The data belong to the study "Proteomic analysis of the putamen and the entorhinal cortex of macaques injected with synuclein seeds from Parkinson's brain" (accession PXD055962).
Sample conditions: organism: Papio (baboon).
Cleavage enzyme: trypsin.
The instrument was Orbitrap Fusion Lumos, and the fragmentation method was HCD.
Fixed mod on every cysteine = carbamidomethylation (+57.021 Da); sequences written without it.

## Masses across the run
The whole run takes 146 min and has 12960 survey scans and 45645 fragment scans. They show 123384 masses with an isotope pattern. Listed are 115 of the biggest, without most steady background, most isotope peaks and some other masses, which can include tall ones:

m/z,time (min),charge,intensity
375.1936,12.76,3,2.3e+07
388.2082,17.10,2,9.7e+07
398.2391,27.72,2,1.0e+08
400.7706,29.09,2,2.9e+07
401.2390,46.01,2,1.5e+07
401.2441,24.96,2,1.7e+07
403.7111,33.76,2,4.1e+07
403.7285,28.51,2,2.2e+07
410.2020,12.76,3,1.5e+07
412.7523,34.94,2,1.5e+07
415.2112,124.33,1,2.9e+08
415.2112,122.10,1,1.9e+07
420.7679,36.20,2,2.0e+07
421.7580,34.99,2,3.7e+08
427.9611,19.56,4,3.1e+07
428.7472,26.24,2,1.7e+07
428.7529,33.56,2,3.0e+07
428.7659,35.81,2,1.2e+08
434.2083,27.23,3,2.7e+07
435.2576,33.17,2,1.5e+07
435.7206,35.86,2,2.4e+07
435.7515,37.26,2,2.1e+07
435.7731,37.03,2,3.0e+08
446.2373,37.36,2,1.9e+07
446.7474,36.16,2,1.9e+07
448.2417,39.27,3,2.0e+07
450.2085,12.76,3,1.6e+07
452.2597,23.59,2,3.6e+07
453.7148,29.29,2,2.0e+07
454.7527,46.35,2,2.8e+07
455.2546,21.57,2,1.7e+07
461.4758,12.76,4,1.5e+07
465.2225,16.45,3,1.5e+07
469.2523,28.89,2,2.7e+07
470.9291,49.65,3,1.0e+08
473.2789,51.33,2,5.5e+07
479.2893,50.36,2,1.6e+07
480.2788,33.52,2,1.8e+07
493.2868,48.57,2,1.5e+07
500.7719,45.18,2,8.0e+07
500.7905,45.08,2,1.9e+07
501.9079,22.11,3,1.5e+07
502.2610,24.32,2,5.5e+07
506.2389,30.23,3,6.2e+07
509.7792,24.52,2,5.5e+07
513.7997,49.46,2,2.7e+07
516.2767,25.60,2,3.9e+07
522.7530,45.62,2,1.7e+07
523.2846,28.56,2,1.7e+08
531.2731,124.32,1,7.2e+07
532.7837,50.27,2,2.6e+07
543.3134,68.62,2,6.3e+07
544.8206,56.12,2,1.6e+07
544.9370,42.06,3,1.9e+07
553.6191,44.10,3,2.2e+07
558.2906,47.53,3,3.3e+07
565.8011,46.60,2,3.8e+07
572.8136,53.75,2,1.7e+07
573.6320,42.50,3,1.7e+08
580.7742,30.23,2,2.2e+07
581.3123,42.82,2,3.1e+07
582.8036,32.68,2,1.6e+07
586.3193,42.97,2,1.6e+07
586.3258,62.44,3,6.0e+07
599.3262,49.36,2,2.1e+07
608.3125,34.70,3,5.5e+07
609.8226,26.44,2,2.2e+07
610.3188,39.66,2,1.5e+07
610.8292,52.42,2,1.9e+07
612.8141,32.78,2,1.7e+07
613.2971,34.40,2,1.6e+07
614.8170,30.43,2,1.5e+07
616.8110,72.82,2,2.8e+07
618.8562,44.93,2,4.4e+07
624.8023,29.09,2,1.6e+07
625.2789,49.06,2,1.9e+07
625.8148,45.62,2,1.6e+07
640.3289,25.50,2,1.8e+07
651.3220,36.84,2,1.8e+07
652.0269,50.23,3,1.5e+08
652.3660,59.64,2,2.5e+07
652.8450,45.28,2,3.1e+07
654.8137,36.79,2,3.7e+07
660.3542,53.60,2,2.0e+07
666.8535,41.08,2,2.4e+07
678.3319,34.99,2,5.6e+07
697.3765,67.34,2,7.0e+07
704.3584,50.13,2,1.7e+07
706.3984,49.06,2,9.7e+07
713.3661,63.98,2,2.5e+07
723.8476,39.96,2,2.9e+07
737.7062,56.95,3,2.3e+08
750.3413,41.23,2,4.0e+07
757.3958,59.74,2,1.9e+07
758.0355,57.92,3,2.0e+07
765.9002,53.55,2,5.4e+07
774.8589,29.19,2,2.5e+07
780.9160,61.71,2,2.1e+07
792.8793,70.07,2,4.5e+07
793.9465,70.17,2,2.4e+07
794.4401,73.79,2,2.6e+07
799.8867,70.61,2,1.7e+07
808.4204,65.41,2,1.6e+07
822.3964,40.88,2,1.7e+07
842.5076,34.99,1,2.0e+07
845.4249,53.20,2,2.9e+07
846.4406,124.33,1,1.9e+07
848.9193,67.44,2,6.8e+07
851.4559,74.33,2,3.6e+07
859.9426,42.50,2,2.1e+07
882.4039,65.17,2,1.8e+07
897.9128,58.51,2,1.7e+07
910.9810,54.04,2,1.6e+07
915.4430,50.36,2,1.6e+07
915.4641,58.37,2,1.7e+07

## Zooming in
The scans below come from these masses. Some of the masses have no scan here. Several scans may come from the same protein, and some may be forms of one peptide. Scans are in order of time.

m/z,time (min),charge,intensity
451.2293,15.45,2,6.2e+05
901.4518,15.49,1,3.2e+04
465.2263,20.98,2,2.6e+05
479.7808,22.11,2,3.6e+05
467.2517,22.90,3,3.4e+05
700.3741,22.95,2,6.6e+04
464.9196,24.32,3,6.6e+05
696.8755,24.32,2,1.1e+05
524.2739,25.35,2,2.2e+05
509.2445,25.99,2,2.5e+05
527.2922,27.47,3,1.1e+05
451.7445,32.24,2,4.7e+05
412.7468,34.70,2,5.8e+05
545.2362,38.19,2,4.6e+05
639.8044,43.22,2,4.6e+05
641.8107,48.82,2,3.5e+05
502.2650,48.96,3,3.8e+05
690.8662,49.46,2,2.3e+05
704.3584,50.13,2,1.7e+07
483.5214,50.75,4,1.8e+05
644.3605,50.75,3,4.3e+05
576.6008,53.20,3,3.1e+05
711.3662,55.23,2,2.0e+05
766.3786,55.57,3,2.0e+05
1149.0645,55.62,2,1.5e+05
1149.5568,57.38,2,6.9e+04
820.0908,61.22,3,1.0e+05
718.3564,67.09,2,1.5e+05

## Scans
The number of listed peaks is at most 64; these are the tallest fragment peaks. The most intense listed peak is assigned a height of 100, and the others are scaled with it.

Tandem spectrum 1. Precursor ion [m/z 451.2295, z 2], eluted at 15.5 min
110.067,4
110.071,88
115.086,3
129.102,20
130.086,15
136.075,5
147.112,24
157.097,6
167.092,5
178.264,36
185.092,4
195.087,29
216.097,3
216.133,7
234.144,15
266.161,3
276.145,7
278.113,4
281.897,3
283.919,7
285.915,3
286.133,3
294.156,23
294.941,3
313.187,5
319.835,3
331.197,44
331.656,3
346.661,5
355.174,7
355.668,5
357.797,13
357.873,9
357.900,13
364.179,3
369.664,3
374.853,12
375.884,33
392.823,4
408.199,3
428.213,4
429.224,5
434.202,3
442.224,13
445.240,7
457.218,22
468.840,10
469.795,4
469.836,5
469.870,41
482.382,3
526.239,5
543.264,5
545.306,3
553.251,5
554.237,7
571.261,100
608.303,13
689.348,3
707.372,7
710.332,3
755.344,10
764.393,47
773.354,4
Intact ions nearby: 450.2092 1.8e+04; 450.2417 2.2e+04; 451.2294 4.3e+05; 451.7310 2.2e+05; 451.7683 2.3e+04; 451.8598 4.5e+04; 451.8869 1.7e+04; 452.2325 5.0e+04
Call: HGVYNPSK, probability 99%
From: Malate dehydrogenase (MDH2, A0A096NA99, Papio anubis)
Ion assignments:
571.261,b5+
110.071,imm H
764.393,y7+
331.197,y3+
195.087,b2+
147.112,y1+
294.156,b3+
457.218,b4+
129.102,y1-H2O+
234.144,y2+
130.086,y1-NH3+
608.303,y5+
442.224,prec-H2O++
755.344,b7+
276.145,b3-H2O+
554.237,b5-NH3+
445.240,y4+
216.133,y2-H2O+
707.372,y6+
157.097,internal GV
543.264,a5+
167.092,a2+
136.075,imm Y
553.251,b5-H2O+
313.187,y3-H2O+
429.224,a4+
428.213,y4-NH3+
278.113,internal YN
185.092,internal PS
286.133,b5++
434.202,internal GVYN
266.161,a3+
369.664,b7-NH3++

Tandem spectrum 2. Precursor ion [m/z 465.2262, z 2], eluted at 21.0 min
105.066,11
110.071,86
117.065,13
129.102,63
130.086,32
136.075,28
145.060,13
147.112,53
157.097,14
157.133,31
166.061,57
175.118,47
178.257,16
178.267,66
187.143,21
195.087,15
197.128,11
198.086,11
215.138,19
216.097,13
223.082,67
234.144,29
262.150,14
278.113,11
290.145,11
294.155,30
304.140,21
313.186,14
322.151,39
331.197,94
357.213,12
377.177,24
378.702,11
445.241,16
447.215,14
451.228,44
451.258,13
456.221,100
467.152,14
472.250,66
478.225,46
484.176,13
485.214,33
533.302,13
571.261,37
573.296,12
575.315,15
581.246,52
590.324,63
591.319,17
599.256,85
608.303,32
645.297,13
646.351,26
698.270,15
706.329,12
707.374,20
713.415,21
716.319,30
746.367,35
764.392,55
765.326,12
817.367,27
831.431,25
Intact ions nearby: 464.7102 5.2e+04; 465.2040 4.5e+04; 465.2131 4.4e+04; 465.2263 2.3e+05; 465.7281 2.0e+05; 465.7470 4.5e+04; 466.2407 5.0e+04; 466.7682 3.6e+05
Relative to scan 1, the neutral mass is about 27.99 Da heavier. The peaks in common include that scan's y1+, y2+, y3+, y4+, y5+, y6+ and y7+. Moved by the same mass: that scan's b2+ to 223.082, b3+ to 322.151, b4+ to 485.214, b5+ to 599.256.
Call: (+27.99)-HGVYNPSK, probability 90%
From: Malate dehydrogenase (MDH2, A0A096NA99, Papio anubis)
Ion assignments:
456.221,prec-H2O++
331.197,y3+
110.071,imm H
599.256,b5+
223.082,b2+
129.102,y1-H2O+
166.061,b1+
764.392,y7+
147.112,y1+
581.246,b5-H2O+
322.151,b3+
571.261,a5+
485.214,b4+
130.086,y1-NH3+
608.303,y5+
294.155,a3+
234.144,y2+
136.075,imm Y
304.140,b3-H2O+
707.374,y6+
445.241,y4+
195.087,a2+
157.097,internal GV
313.186,y3-H2O+
765.326,b7-H2O+
278.113,internal YN

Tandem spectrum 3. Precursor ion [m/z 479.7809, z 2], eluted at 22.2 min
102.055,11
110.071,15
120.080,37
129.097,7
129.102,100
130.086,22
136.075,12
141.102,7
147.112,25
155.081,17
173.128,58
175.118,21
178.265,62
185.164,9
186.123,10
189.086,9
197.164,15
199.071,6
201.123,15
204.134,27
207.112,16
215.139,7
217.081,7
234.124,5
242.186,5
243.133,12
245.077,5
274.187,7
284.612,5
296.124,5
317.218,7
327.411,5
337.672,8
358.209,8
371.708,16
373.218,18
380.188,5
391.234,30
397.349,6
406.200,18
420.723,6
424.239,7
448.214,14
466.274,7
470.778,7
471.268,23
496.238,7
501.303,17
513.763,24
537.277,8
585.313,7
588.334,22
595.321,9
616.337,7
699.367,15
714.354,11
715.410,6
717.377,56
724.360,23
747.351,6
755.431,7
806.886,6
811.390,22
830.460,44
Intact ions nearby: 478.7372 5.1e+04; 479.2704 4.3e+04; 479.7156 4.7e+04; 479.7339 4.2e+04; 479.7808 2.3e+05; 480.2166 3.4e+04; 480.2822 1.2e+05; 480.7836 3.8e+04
Call: KIESPSLGK, probability 99%
From: G protein regulated inducer of neurite outgrowth 1 (GPRIN1, A0A096NAL5, Papio anubis)
Ion assignments:
129.102,y1-H2O+
717.377,y7+
830.460,y8+
204.134,y2+
147.112,y1+
471.268,prec-NH3++
130.086,y1-NH3+
588.334,y6+
501.303,y5+
699.367,y7-H2O+
102.055,imm E
186.123,y2-H2O+
317.218,y3+
470.778,prec-H2O++
755.431,b7+
242.186,b2+

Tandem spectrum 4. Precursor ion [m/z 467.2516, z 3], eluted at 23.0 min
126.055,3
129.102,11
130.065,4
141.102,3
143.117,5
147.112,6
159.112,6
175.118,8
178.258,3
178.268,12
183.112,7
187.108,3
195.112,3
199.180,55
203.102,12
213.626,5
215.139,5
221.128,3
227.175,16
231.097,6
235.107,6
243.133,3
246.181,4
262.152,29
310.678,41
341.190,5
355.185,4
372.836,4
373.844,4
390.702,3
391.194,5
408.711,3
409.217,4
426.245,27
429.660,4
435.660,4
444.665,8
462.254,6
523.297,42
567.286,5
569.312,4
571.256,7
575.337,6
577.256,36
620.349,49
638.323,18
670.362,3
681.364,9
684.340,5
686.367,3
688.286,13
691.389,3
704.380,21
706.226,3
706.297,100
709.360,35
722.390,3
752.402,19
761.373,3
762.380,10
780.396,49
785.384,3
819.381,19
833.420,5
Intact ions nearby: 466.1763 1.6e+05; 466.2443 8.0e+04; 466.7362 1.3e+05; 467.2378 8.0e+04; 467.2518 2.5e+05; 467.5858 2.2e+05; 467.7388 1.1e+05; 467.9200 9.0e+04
Call: SPRPEAAAPPPGPR, probability 99%
From: G protein regulated inducer of neurite outgrowth 1 (GPRIN1, A0A096NAL5, Papio anubis)
Ion assignments:
780.396,b8+
620.349,y6+
523.297,y5+
310.678,y6++
709.360,b7+
262.152,y5++
426.245,y4+
752.402,a8+
638.323,b6+
762.380,b8-H2O+
681.364,a7+
175.118,y1+
341.190,b3+
567.286,b5+
213.626,y4++
409.217,y4-NH3+
355.185,b7++
390.702,b8++
691.389,y7+
195.112,internal PP
Probably mixed in: LLEGEESR/2 at m/z 466.74, with b2+ 227.175, y3+ 391.194, y5+ 577.256, y6+ 706.297, y7+ 819.381

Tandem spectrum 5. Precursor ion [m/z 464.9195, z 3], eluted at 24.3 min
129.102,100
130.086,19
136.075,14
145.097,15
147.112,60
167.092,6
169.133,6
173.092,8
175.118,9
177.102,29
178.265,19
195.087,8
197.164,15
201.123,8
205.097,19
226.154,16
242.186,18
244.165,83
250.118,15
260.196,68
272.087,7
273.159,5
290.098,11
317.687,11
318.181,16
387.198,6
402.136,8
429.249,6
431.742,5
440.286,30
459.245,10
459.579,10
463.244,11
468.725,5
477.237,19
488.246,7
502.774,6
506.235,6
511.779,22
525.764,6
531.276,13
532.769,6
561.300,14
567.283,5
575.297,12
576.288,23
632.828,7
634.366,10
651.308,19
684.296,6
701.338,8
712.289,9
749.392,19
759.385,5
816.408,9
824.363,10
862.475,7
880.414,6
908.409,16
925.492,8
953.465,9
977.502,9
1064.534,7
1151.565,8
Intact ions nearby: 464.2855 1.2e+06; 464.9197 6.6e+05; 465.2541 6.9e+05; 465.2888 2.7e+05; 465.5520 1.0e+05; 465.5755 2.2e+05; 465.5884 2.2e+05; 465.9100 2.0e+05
Call: KISSDLDGHPVPK, probability 99%
From: Transketolase (TKT, A0A2I3MAI1, Papio anubis)
Ion assignments:
129.102,y1-H2O+
244.165,y2+
147.112,y1+
440.286,y4+
576.288,y11++
130.086,y1-NH3+
749.392,y7+
477.237,b9++
242.186,b2+
226.154,y2-H2O+
531.276,b5+
575.297,b11++
290.098,internal SSD
317.687,y6++
459.579,prec-NH3+++ iso1
634.366,y6+
459.245,prec-NH3+++
816.408,b8+
977.502,y9+
953.465,b9+
195.087,internal GH
201.123,internal IS
1151.565,y11+
632.828,y12++
1064.534,y10+
272.087,internal SSD-H2O
862.475,y8+
532.769,y10++
525.764,b10++
167.092,internal GH-CO
567.283,y11-H2O++
468.725,b9-NH3++
759.385,b7+
431.742,y8++

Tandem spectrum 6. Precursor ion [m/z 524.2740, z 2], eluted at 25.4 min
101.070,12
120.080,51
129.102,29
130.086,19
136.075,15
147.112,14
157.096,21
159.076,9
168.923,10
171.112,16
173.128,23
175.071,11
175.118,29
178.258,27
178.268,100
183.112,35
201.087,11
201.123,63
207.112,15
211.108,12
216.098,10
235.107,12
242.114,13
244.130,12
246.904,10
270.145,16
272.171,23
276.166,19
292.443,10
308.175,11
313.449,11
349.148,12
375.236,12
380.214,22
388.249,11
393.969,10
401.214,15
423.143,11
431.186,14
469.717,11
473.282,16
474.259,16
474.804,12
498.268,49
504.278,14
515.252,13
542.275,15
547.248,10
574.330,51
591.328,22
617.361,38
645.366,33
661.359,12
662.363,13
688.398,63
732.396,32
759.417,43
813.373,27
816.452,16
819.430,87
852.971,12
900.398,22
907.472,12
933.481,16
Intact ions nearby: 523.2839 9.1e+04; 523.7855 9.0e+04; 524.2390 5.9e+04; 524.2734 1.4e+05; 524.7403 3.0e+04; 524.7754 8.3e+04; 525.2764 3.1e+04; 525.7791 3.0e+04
Call: SGSQALEVTR, probability 90%
From: Dishevelled associated activator of morphogenesis 2 (DAAM2, A0A2I3LFB5, Papio anubis)
Ion assignments:
688.398,y6+
617.361,y5+
175.118,y1+
276.166,y2+
816.452,y7+
431.186,b5+
504.278,y4+
101.070,imm Q
375.236,y3+

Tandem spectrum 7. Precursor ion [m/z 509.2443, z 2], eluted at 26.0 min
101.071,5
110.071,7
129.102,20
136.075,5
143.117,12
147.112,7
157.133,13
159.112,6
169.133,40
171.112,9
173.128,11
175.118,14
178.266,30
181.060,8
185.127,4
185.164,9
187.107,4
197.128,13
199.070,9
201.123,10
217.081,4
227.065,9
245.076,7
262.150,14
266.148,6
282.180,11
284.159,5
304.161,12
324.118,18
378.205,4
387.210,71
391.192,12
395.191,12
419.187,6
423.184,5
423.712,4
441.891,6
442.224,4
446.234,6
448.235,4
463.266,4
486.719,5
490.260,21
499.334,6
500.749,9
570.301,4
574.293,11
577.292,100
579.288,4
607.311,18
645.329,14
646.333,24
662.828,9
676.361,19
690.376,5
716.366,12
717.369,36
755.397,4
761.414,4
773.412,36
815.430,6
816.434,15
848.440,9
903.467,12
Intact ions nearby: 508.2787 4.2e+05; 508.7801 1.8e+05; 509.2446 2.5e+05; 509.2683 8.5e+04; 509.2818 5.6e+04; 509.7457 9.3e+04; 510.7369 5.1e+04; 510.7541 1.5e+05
Call: EDPVSVESR, probability 99%
From: G protein regulated inducer of neurite outgrowth 1 (GPRIN1, A0A096NAL5, Papio anubis)
Ion assignments:
577.292,y5+
387.210,y7++
169.133,internal PV-CO
773.412,y7+
490.260,y4+
676.361,y6+
324.118,b3-H2O+
262.150,y2+
175.118,y1+
197.128,internal PV
391.192,y3+
227.065,b2-H2O+
245.076,b2+
266.148,internal PVS-H2O
159.112,internal VS-CO
423.184,b4-H2O+
284.159,internal PVS
187.107,internal VS
378.205,y7-H2O++
217.081,a2+
755.397,y7-H2O+
Probably mixed in: LSVAAQEAAR/2 at m/z 508.28, with b2+ 201.123, y4+ 446.234, y5+ 574.293, y6+ 645.329, y7+ 716.366, y8+ 815.430

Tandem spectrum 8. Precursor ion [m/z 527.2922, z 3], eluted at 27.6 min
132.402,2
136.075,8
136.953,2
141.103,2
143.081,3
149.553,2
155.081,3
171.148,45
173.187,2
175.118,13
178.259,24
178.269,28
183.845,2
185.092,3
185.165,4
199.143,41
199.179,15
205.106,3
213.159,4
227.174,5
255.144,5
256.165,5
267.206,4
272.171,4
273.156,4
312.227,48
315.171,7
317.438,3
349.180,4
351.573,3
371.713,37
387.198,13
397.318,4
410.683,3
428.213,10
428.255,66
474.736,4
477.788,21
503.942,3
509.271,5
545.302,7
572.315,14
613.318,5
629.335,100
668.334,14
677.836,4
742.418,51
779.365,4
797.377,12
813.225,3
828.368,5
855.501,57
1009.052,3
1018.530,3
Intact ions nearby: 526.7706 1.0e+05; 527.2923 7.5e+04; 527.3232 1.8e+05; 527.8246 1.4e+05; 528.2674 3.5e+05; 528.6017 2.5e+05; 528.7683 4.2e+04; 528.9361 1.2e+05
Call: no reliable match

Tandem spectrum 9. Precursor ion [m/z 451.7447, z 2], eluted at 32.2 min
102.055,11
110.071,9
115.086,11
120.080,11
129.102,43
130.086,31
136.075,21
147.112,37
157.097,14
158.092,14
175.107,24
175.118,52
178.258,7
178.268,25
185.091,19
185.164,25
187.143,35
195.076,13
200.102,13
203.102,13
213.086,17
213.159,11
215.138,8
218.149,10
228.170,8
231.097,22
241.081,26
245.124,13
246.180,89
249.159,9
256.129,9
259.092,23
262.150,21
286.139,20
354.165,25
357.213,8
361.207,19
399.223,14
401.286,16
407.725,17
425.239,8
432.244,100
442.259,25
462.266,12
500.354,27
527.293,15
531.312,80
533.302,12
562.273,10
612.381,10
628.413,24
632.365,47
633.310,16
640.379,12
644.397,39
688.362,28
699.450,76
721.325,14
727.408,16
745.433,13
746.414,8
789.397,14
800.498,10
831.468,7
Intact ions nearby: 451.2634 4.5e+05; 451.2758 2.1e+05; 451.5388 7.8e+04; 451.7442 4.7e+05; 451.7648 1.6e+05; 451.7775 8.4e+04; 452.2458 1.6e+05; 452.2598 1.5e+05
Call: EELVADVK, probability 99%
From: Neurofilament medium polypeptide (NEFM, A0A2I3LY52, Papio anubis)
Ion assignments:
432.244,y4+
246.180,y2+
531.312,y5+
129.102,y1-H2O+
644.397,y6+
147.112,y1+
130.086,y1-NH3+
241.081,b2-H2O+
354.165,b3-H2O+
259.092,b2+
231.097,a2+
286.139,internal VAD
361.207,y3+
399.223,internal LVAD
102.055,a1+
228.170,y2-H2O+
Probably mixed in: TTAQVLIR/2 at m/z 451.28, with y1+ 175.118, b2+ 203.102, y3+ 401.286, y4+ 500.354, y5+ 628.413, y6+ 699.450, y7+ 800.498

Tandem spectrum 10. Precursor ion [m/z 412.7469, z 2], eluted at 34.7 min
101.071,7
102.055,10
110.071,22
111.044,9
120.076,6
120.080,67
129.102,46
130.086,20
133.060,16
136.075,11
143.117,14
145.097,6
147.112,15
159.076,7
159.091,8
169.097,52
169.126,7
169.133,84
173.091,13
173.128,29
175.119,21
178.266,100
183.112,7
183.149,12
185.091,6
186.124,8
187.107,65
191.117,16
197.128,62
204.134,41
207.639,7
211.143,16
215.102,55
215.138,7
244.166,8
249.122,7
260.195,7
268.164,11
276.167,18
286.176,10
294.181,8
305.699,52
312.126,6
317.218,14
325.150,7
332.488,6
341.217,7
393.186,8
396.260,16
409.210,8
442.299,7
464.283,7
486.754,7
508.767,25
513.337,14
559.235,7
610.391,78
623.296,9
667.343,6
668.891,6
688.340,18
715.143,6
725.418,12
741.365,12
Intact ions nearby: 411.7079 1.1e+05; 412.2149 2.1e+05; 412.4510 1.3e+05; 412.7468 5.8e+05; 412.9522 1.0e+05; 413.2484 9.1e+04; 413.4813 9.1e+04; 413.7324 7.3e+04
Call: VDPVPLGK, probability 99%
From: G protein regulated inducer of neurite outgrowth 1 (GPRIN1, A0A096NAL5, Papio anubis)
Ion assignments:
610.391,y6+
187.107,a2+
215.102,b2+
305.699,y6++
129.102,y1-H2O+
204.134,y2+
130.086,y1-NH3+
396.260,y4-H2O+
147.112,y1+
513.337,y5+
317.218,y3+
725.418,y7+
268.164,internal PLG
294.181,internal PVP
409.210,internal DPVP
186.124,y2-H2O+
207.639,y4++
464.283,internal PVPLG

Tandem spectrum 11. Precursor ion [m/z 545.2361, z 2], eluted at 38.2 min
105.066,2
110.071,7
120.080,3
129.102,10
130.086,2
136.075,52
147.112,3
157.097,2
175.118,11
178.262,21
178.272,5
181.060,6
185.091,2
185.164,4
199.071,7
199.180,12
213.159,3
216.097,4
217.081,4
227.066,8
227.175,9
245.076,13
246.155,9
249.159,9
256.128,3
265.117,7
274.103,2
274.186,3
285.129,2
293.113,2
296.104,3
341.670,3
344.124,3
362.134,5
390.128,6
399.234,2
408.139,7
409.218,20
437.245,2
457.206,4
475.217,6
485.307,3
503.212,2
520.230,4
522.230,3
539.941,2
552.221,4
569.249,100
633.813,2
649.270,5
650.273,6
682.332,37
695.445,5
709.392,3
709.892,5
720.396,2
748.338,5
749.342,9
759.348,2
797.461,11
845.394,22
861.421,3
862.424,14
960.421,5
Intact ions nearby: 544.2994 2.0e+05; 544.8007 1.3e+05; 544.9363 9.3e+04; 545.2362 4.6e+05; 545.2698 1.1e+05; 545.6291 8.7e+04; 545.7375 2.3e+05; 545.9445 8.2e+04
Call: EDYICYAR, probability 99%
From: Neuronal cell adhesion molecule (NRCAM, A0A2I3LP58, Papio anubis)
Ion assignments:
569.249,y4+
136.075,imm Y
682.332,y5+
845.394,y6+
409.218,y3+
245.076,b2+
175.118,y1+
246.155,y2+
227.066,b2-H2O+
408.139,b3+
390.128,b3-H2O+
960.421,y7+
217.081,a2+
552.221,y4-NH3+
341.670,y5++
503.212,b4-H2O+
285.129,y4++
Probably mixed in: LIIVEGCQR/2 at m/z 544.30, with b2+ 227.175, y4+ 520.230, y5+ 649.270, y6+ 748.338, y7+ 861.421

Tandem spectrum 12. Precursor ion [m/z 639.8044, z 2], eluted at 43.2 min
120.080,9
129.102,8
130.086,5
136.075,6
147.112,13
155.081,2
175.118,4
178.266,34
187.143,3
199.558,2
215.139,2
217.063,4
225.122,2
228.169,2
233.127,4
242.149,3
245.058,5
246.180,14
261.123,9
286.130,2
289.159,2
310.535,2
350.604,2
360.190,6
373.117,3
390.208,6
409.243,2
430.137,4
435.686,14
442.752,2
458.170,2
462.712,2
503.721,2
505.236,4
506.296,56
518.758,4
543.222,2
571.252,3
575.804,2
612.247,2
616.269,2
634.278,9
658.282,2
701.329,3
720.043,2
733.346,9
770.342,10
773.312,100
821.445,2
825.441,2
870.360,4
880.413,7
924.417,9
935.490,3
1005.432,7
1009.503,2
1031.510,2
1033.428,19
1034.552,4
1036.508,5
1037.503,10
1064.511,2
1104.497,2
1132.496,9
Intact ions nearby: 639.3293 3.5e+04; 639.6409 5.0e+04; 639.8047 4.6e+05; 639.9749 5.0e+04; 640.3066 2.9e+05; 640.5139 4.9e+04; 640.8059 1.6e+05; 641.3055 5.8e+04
Call: M(+15.99)D(-18.01)VGGLSDPYVK, probability 90%
From: Synaptotagmin (SYT1, A0A096MSC6, Papio anubis)
Ion assignments:
773.312,b8+
506.296,y4+
1033.428,b10+
246.180,y2+
147.112,y1+
261.123,internal PY
1132.496,b11+
129.102,y1-H2O+
1005.432,a10+
360.190,internal PYV
136.075,imm Y
130.086,y1-NH3+
245.058,b2+
1034.552,y10+
870.360,b9+
233.127,internal PY-CO
217.063,a2+
935.490,y9+
571.252,b6+
658.282,b7+
409.243,y3+
1104.497,a11+
228.169,y2-H2O+
821.445,y7+
458.170,b5+

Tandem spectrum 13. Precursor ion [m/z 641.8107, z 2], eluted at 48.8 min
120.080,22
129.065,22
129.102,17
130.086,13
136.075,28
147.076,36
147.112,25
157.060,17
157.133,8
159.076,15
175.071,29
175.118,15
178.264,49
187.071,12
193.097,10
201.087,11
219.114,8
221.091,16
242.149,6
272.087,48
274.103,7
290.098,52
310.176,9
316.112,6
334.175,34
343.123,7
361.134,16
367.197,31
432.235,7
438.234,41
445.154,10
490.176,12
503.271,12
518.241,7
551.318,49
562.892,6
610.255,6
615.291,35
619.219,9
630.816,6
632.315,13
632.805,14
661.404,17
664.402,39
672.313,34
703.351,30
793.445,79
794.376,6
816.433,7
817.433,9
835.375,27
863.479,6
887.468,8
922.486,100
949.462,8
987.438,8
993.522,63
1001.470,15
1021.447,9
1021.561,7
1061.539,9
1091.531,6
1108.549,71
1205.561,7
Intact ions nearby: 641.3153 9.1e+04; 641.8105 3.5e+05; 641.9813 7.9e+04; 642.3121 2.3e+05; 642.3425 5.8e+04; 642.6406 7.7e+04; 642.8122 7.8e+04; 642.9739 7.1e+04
Call: SSDAEEILAGYK, probability 99%
From: Asparagine--tRNA ligase, cytoplasmic (NARS1, A0A2I3LUD7, Papio anubis)
Ion assignments:
922.486,y8+
793.445,y7+
1108.549,y10+
993.522,y9+
290.098,b3+
551.318,y5+
272.087,b3-H2O+
438.234,y4+
664.402,y6+
147.076,a2+
367.197,y3+
175.071,b2+
136.075,imm Y
147.112,y1+
129.065,internal AG
129.102,y1-H2O+
157.060,b2-H2O+
221.091,internal GY
361.134,b4+
159.076,internal DA-CO
632.805,prec-H2O++
130.086,y1-NH3+
490.176,b5+
187.071,internal DA
201.087,internal AE
193.097,internal GY-CO
445.154,internal DAEE
310.176,y2+
619.219,b6+
343.123,b4-H2O+
274.103,internal SDA
316.112,internal DAE
242.149,internal LAG
1091.531,y10-NH3+

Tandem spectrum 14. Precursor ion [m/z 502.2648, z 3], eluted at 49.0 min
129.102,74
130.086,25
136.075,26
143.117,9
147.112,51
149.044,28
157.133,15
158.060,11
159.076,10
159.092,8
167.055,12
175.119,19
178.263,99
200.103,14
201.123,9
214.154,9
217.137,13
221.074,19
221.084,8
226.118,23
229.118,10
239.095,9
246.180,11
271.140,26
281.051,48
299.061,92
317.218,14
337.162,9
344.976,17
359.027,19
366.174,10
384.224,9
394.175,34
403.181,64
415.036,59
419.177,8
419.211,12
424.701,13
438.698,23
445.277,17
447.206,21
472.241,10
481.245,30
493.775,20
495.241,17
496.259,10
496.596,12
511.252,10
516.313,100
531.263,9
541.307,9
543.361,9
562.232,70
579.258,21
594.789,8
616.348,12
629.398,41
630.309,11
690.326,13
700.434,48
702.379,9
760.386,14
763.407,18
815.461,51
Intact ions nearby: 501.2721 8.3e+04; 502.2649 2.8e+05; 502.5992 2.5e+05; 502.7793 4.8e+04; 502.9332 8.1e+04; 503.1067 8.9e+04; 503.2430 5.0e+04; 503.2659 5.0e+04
Call: M(+15.99)FGID(-18.01)KDAIAQAVK, probability 75%
From: Transketolase (TKT, A0A2I3MAI1, Papio anubis), if the peptide is right
Ion assignments:
516.313,y5+
129.102,y1-H2O+
562.232,b5+
403.181,b7++
815.461,y8+
147.112,y1+
700.434,y7+
629.398,y6+
394.175,b7-H2O++
271.140,internal AQA
130.086,y1-NH3+
438.698,b8++
226.118,internal D(-18.01)K
447.206,b4-H2O+
445.277,y4+
495.241,b9++
200.103,internal AQ
317.218,y3+
690.326,b6+
496.596,prec-H2O+++ iso1
630.309,b12++
246.180,y2+
496.259,prec-H2O+++
384.224,internal AIAQ
594.789,b11++

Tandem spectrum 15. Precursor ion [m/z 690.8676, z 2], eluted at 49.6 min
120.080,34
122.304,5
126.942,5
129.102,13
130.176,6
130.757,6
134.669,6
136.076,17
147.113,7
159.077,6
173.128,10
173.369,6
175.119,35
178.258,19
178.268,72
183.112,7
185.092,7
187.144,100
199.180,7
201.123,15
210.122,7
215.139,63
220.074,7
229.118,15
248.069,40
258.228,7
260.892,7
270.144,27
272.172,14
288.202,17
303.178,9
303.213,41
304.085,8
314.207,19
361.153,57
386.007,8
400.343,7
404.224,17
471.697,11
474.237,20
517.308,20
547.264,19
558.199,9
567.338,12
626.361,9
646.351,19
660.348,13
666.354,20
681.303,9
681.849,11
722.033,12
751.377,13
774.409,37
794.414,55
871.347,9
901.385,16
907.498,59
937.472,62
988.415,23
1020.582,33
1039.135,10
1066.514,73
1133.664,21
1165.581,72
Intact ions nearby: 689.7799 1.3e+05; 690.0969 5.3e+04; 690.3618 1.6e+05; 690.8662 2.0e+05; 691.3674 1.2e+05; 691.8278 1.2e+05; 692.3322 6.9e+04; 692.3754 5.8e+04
Call: SCLLLQFTDKR, probability 99%
From: small monomeric GTPase (RAB2A, A0A096NFL5, Papio anubis)
Ion assignments:
907.498,y7+
361.153,b3+
794.414,y6+
303.213,y2+
248.069,b2+
175.119,y1+
120.080,imm F
1020.582,y8+
1133.664,y9+
474.237,b4+
666.354,y5+
567.338,y9++
220.074,a2+
Probably mixed in: TLVEYQELTGAR/2 at m/z 690.36, with b2+ 215.139, y3+ 303.178, b3+ 314.207, y4+ 404.224, y5+ 517.308, y6+ 646.351, y7+ 774.409, y8+ 937.472, y9+ 1066.514, y10+ 1165.581

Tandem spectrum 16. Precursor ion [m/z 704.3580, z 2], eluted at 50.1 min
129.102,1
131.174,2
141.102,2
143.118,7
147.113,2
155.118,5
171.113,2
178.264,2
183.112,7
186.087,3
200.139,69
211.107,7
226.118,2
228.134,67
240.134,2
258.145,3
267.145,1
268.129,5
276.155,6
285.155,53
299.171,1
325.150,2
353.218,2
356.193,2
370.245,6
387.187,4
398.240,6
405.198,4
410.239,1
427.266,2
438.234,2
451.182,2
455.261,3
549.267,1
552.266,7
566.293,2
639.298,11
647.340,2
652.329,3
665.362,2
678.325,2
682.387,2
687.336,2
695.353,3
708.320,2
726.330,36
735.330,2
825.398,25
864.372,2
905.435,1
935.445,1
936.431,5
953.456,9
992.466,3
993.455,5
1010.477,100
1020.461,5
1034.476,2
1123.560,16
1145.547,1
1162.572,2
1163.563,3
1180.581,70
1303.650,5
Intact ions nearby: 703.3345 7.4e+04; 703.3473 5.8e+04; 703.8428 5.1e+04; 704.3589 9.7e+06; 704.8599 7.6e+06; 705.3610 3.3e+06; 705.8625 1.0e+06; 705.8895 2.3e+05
Call: NLGIGQVSSFEEK, probability 99%
From: Malate dehydrogenase (MDH2, A0A096NA99, Papio anubis)
Ion assignments:
1010.477,y9+
1180.581,y11+
200.139,a2+
228.134,b2+
285.155,b3+
726.330,y6+
825.398,y7+
1123.560,y10+
639.298,y5+
953.456,y8+
552.266,y4+
211.107,b2-NH3+
143.118,internal LG-CO
370.245,a4+
276.155,y2+
398.240,b4+
993.455,y9-NH3+
268.129,b3-NH3+
936.431,y8-NH3+
405.198,y3+
387.187,y3-H2O+
258.145,y2-H2O+
455.261,b5+
992.466,y9-H2O+
1163.563,y11-NH3+
695.353,prec-H2O++
186.087,internal GQ
147.113,y1+
438.234,b5-NH3+
1162.572,y11-H2O+
171.113,internal LG
665.362,b7-NH3+
566.293,b6-NH3+
427.266,a5+
708.320,y6-H2O+
682.387,b7+
647.340,y12++
356.193,internal GIGQ
451.182,internal SSFE
129.102,y1-H2O+
299.171,internal IGQ
267.145,b3-H2O+
935.445,y8-H2O+

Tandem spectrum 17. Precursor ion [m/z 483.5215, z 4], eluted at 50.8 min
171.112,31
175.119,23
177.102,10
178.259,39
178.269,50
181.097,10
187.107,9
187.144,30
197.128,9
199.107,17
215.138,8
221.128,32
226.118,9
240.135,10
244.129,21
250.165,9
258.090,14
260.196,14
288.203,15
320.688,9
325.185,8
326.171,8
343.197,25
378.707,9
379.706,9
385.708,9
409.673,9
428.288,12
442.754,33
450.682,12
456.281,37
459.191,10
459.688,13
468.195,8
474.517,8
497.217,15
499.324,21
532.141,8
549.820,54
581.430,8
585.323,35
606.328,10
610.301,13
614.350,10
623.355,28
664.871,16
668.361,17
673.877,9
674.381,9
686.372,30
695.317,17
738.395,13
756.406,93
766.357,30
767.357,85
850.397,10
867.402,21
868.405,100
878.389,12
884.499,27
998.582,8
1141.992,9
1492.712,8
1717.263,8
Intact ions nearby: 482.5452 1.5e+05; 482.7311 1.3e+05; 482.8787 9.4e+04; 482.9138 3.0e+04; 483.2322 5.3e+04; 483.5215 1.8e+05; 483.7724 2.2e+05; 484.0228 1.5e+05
Call: KDVLETFTIKPCPAAIK, probability 99%
From: Tetraspanin (CD9, A0A2I3N1K6, Papio anubis)
Ion assignments:
756.406,y7+
549.820,y10++
456.281,b4+
585.323,b5+
442.754,y8++
686.372,b6+
187.144,internal TI-CO
623.355,y11++
884.499,y8+
343.197,b3+
244.129,b2+
499.324,y5+
668.361,b6-H2O+
664.871,y12-H2O++
497.217,internal PCPAA
258.090,internal PC
260.196,y2+
738.395,y13++
610.301,internal PCPAAI
428.288,a4+
614.350,y11-H2O++
240.135,internal PAA
250.165,y5++
674.381,y12++ iso1
197.128,internal TI-H2O
673.877,y12++
226.118,b2-H2O+
378.707,y7++
325.185,b3-H2O+
326.171,b3-NH3+
215.138,internal TI

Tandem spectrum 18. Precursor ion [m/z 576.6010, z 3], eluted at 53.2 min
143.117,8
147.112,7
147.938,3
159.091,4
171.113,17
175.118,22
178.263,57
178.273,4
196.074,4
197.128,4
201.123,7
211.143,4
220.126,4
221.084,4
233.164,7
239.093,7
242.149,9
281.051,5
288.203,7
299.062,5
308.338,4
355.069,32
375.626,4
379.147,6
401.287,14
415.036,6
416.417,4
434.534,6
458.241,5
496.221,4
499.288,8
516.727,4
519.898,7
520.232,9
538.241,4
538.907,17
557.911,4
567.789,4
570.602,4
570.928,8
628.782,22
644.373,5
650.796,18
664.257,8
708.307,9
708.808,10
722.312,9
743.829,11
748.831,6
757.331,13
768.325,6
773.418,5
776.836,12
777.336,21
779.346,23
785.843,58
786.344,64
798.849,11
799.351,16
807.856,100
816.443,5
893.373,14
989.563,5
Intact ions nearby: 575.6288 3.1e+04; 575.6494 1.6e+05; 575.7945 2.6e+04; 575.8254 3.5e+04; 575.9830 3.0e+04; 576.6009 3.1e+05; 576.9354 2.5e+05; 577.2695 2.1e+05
Call: IGAADYQPTEQDILR + a calcium ion in place of two protons (+37.947 Da) (site open), probability 90%
From: Guanine nucleotide-binding protein G(o) subunit alpha (A0A2I3MEU8, Papio anubis)
Ion assignments:
807.856,y14++
779.346,y13++
175.118,y1+
171.113,b2+
538.907,y14+++
799.351,y14-NH3++
401.287,y3+
743.829,y12++
798.849,y14-H2O++
708.808,y11++ iso1
708.307,y11++
242.149,b3+
520.232,y13+++ iso1
499.288,y4-NH3+
143.117,a2+
570.928,prec-NH3+++
288.203,y2+
519.898,y13+++
644.373,y5+
773.418,y6+
496.221,y12+++
570.602,prec-H2O+++

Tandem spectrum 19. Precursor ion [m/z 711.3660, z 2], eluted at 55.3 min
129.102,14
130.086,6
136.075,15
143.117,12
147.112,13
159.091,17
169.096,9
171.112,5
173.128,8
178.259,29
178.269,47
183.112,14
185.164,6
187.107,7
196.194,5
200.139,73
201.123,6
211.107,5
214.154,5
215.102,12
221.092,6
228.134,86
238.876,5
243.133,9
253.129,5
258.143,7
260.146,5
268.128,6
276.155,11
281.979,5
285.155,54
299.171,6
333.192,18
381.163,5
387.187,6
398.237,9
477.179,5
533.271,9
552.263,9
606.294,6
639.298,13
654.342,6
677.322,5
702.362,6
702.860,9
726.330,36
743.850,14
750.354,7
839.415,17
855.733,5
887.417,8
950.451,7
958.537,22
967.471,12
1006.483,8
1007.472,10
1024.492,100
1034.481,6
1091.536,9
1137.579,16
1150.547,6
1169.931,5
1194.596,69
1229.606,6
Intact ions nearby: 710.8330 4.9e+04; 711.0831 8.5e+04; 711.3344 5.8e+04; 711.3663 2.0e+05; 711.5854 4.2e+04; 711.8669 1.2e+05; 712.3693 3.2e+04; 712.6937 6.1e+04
Call: no reliable match

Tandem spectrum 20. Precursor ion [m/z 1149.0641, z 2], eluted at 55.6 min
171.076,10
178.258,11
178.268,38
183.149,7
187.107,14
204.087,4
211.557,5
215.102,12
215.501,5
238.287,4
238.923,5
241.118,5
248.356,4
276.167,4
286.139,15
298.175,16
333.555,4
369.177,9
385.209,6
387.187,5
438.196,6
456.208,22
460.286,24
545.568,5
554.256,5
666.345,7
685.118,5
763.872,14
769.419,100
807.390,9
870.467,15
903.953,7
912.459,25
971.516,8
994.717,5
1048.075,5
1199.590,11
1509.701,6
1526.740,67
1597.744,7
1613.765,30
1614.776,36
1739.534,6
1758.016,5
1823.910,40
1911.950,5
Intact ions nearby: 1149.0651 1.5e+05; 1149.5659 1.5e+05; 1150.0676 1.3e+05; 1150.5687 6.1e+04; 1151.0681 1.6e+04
Call: DVATSPISPTENNTTPPDALTR, probability 99%
From: non-specific serine/threonine protein kinase (PAK1, A0A8I5NR59, Papio anubis)
Ion assignments:
769.419,y7+
1526.740,y14+
1823.910,y17+
1614.776,y15+ iso1
1613.765,y15+
912.459,y17++
460.286,y4+
456.208,b5-H2O+
298.175,internal SPI
870.467,y8+
286.139,b3+
187.107,a2+
763.872,y14++
215.102,b2+
1199.590,y11+
369.177,b4-H2O+
807.390,y15++
971.516,y9+
666.345,b7-H2O+
903.953,y17-NH3++
385.209,internal SPIS
387.187,b4+
276.167,y2+

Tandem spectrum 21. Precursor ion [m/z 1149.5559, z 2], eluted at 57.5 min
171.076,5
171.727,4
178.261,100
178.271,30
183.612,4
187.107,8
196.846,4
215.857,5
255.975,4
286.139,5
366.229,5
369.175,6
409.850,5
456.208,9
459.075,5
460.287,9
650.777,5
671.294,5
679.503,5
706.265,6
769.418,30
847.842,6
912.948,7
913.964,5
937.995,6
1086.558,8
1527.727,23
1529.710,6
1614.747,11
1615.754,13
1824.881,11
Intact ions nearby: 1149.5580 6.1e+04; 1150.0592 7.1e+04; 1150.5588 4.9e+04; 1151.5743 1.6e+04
Against scan 20, this peptide measures about 0.98 Da heavier. The peaks in common include that scan's b3+, y4+ and y7+. Shifted by that mass, divided by the ion's charge: scan 20's y14+ to 1527.727, y15+ to 1614.747, y17+ to 1824.881, y17++ to 912.948.
Call: DVATSPISPTENN(+0.98)TTPPDALTR, probability 55% / DVATSPISPTEN(+0.98)NTTPPDALTR, probability 30%
The fragments leave the site open.
From: non-specific serine/threonine protein kinase (PAK1, A0A8I5NR59, Papio anubis)
Ion assignments (top candidate):
769.418,y7+
1527.727,y14+
1615.754,y15+ iso1
1824.881,y17+
1614.747,y15+
456.208,b5-H2O+
460.287,y4+
187.107,a2+
912.948,y17++
1529.710,b15+
369.175,b4-H2O+
286.139,b3+

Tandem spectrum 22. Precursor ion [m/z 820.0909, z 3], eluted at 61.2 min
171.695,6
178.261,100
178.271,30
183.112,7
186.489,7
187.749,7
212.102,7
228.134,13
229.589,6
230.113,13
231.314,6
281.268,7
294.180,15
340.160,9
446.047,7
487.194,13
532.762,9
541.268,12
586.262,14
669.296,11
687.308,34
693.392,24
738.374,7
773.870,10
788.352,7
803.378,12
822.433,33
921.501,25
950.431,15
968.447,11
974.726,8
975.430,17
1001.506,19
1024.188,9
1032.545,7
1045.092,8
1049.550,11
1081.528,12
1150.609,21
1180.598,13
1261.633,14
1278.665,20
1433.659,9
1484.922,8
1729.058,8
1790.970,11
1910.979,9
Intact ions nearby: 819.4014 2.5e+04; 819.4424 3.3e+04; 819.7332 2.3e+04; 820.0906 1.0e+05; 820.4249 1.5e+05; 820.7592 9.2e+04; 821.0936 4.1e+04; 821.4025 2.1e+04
Call: GYHEVTPPSLVQTQVEGGATLFK, probability 99%
From: Asparagine--tRNA ligase, cytoplasmic (NARS1, A0A2I3LUD7, Papio anubis)
Ion assignments:
687.308,b6+
822.433,y8+
921.501,y9+
693.392,y7+
1150.609,y11+
1278.665,y12+
950.431,b9-H2O+
294.180,y2+
1261.633,y12-NH3+
586.262,b5+
230.113,internal QT
1180.598,b11+
228.134,internal VQ
487.194,b4+
1081.528,b10+
541.268,b10++
669.296,b6-H2O+
968.447,b9+
212.102,internal QT-H2O

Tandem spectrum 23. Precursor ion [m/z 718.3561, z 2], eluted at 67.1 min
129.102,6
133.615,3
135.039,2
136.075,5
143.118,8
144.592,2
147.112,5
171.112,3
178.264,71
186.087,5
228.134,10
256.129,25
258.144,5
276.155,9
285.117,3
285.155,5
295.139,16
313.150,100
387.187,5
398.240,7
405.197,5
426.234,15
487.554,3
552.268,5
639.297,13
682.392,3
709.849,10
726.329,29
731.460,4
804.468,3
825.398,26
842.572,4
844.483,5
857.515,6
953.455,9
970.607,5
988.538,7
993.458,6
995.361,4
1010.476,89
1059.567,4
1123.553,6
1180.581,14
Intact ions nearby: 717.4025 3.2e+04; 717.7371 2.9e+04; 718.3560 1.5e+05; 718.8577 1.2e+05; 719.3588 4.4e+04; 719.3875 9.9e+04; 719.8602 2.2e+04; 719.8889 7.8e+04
Against scan 16, this peptide measures about 28.00 Da heavier. The peaks in common include that scan's y4+, y5+, y6+, y7+, y8+, y9+, y10+ and y11+. Shifted by that mass: that scan's b2+ to 256.129, b3+ to 313.150, b4+ to 426.234.
Call: (+27.99)-NLGIGQVSSFEEK, probability 90%
From: Malate dehydrogenase (MDH2, A0A096NA99, Papio anubis)
Ion assignments:
313.150,b3+
1010.476,y9+
726.329,y6+
825.398,y7+
256.129,b2+
295.139,b3-H2O+
426.234,b4+
1180.581,y11+
639.297,y5+
228.134,a2+
953.455,y8+
276.155,y2+
143.118,internal LG-CO
398.240,a4+
993.458,y9-NH3+
129.102,y1-H2O+
1123.553,y10+
285.155,a3+
186.087,internal GQ
258.144,y2-H2O+
147.112,y1+
552.268,y4+
405.197,y3+
387.187,y3-H2O+
171.112,internal LG

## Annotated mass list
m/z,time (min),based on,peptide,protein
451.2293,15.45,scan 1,HGVYNPSK,MDH2
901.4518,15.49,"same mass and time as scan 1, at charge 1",HGVYNPSK,MDH2
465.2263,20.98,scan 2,(+27.99)-HGVYNPSK,MDH2
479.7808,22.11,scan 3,KIESPSLGK,GPRIN1
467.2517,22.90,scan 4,SPRPEAAAPPPGPR,GPRIN1
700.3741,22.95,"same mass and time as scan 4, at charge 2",SPRPEAAAPPPGPR,GPRIN1
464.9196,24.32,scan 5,KISSDLDGHPVPK,TKT
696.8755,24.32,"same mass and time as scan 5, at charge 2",KISSDLDGHPVPK,TKT
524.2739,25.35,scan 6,SGSQALEVTR,DAAM2
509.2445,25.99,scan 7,EDPVSVESR,GPRIN1
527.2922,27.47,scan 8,unknown,-
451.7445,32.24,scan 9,EELVADVK,NEFM
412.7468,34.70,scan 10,VDPVPLGK,GPRIN1
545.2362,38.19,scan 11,EDYICYAR,NRCAM
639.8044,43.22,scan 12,M(+15.99)D(-18.01)VGGLSDPYVK,SYT1
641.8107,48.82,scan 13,SSDAEEILAGYK,NARS1
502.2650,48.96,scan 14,M(+15.99)FGID(-18.01)KDAIAQAVK (uncertain),"TKT, if the peptide is right"
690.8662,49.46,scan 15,SCLLLQFTDKR,RAB2A
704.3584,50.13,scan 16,NLGIGQVSSFEEK,MDH2
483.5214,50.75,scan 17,KDVLETFTIKPCPAAIK,CD9
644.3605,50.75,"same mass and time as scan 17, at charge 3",KDVLETFTIKPCPAAIK,CD9
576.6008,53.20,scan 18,IGAADYQPTEQDILR with a calcium ion in place of two protons (+37.947 Da); the site is not settled,Guanine nucleotide-binding protein G(o) subunit alpha (A0A2I3MEU8)
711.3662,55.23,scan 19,unknown,-
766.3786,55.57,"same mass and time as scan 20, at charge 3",DVATSPISPTENNTTPPDALTR,PAK1
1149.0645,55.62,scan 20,DVATSPISPTENNTTPPDALTR,PAK1
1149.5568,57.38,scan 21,DVATSPISPTENN(+0.98)TTPPDALTR (site uncertain),PAK1
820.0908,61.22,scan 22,GYHEVTPPSLVQTQVEGGATLFK,NARS1
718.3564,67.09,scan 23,(+27.99)-NLGIGQVSSFEEK,MDH2

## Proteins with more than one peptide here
- Scans 1, 2, 16 and 23: 2 peptides of Malate dehydrogenase (MDH2, A0A096NA99, Papio anubis). These scans cover residues 158-165 and 302-314 of its 338 residues.
- Scans 3, 4, 7 and 10: 4 peptides of G protein regulated inducer of neurite outgrowth 1 (GPRIN1, A0A096NAL5, Papio anubis). These scans cover residues 463-471, 589-596, 702-710 and 777-790 of its 1013 residues.
- Scans 13 and 22: 2 peptides of Asparagine--tRNA ligase, cytoplasmic (NARS1, A0A2I3LUD7, Papio anubis). These scans cover residues 274-296 and 489-500 of its 558 residues.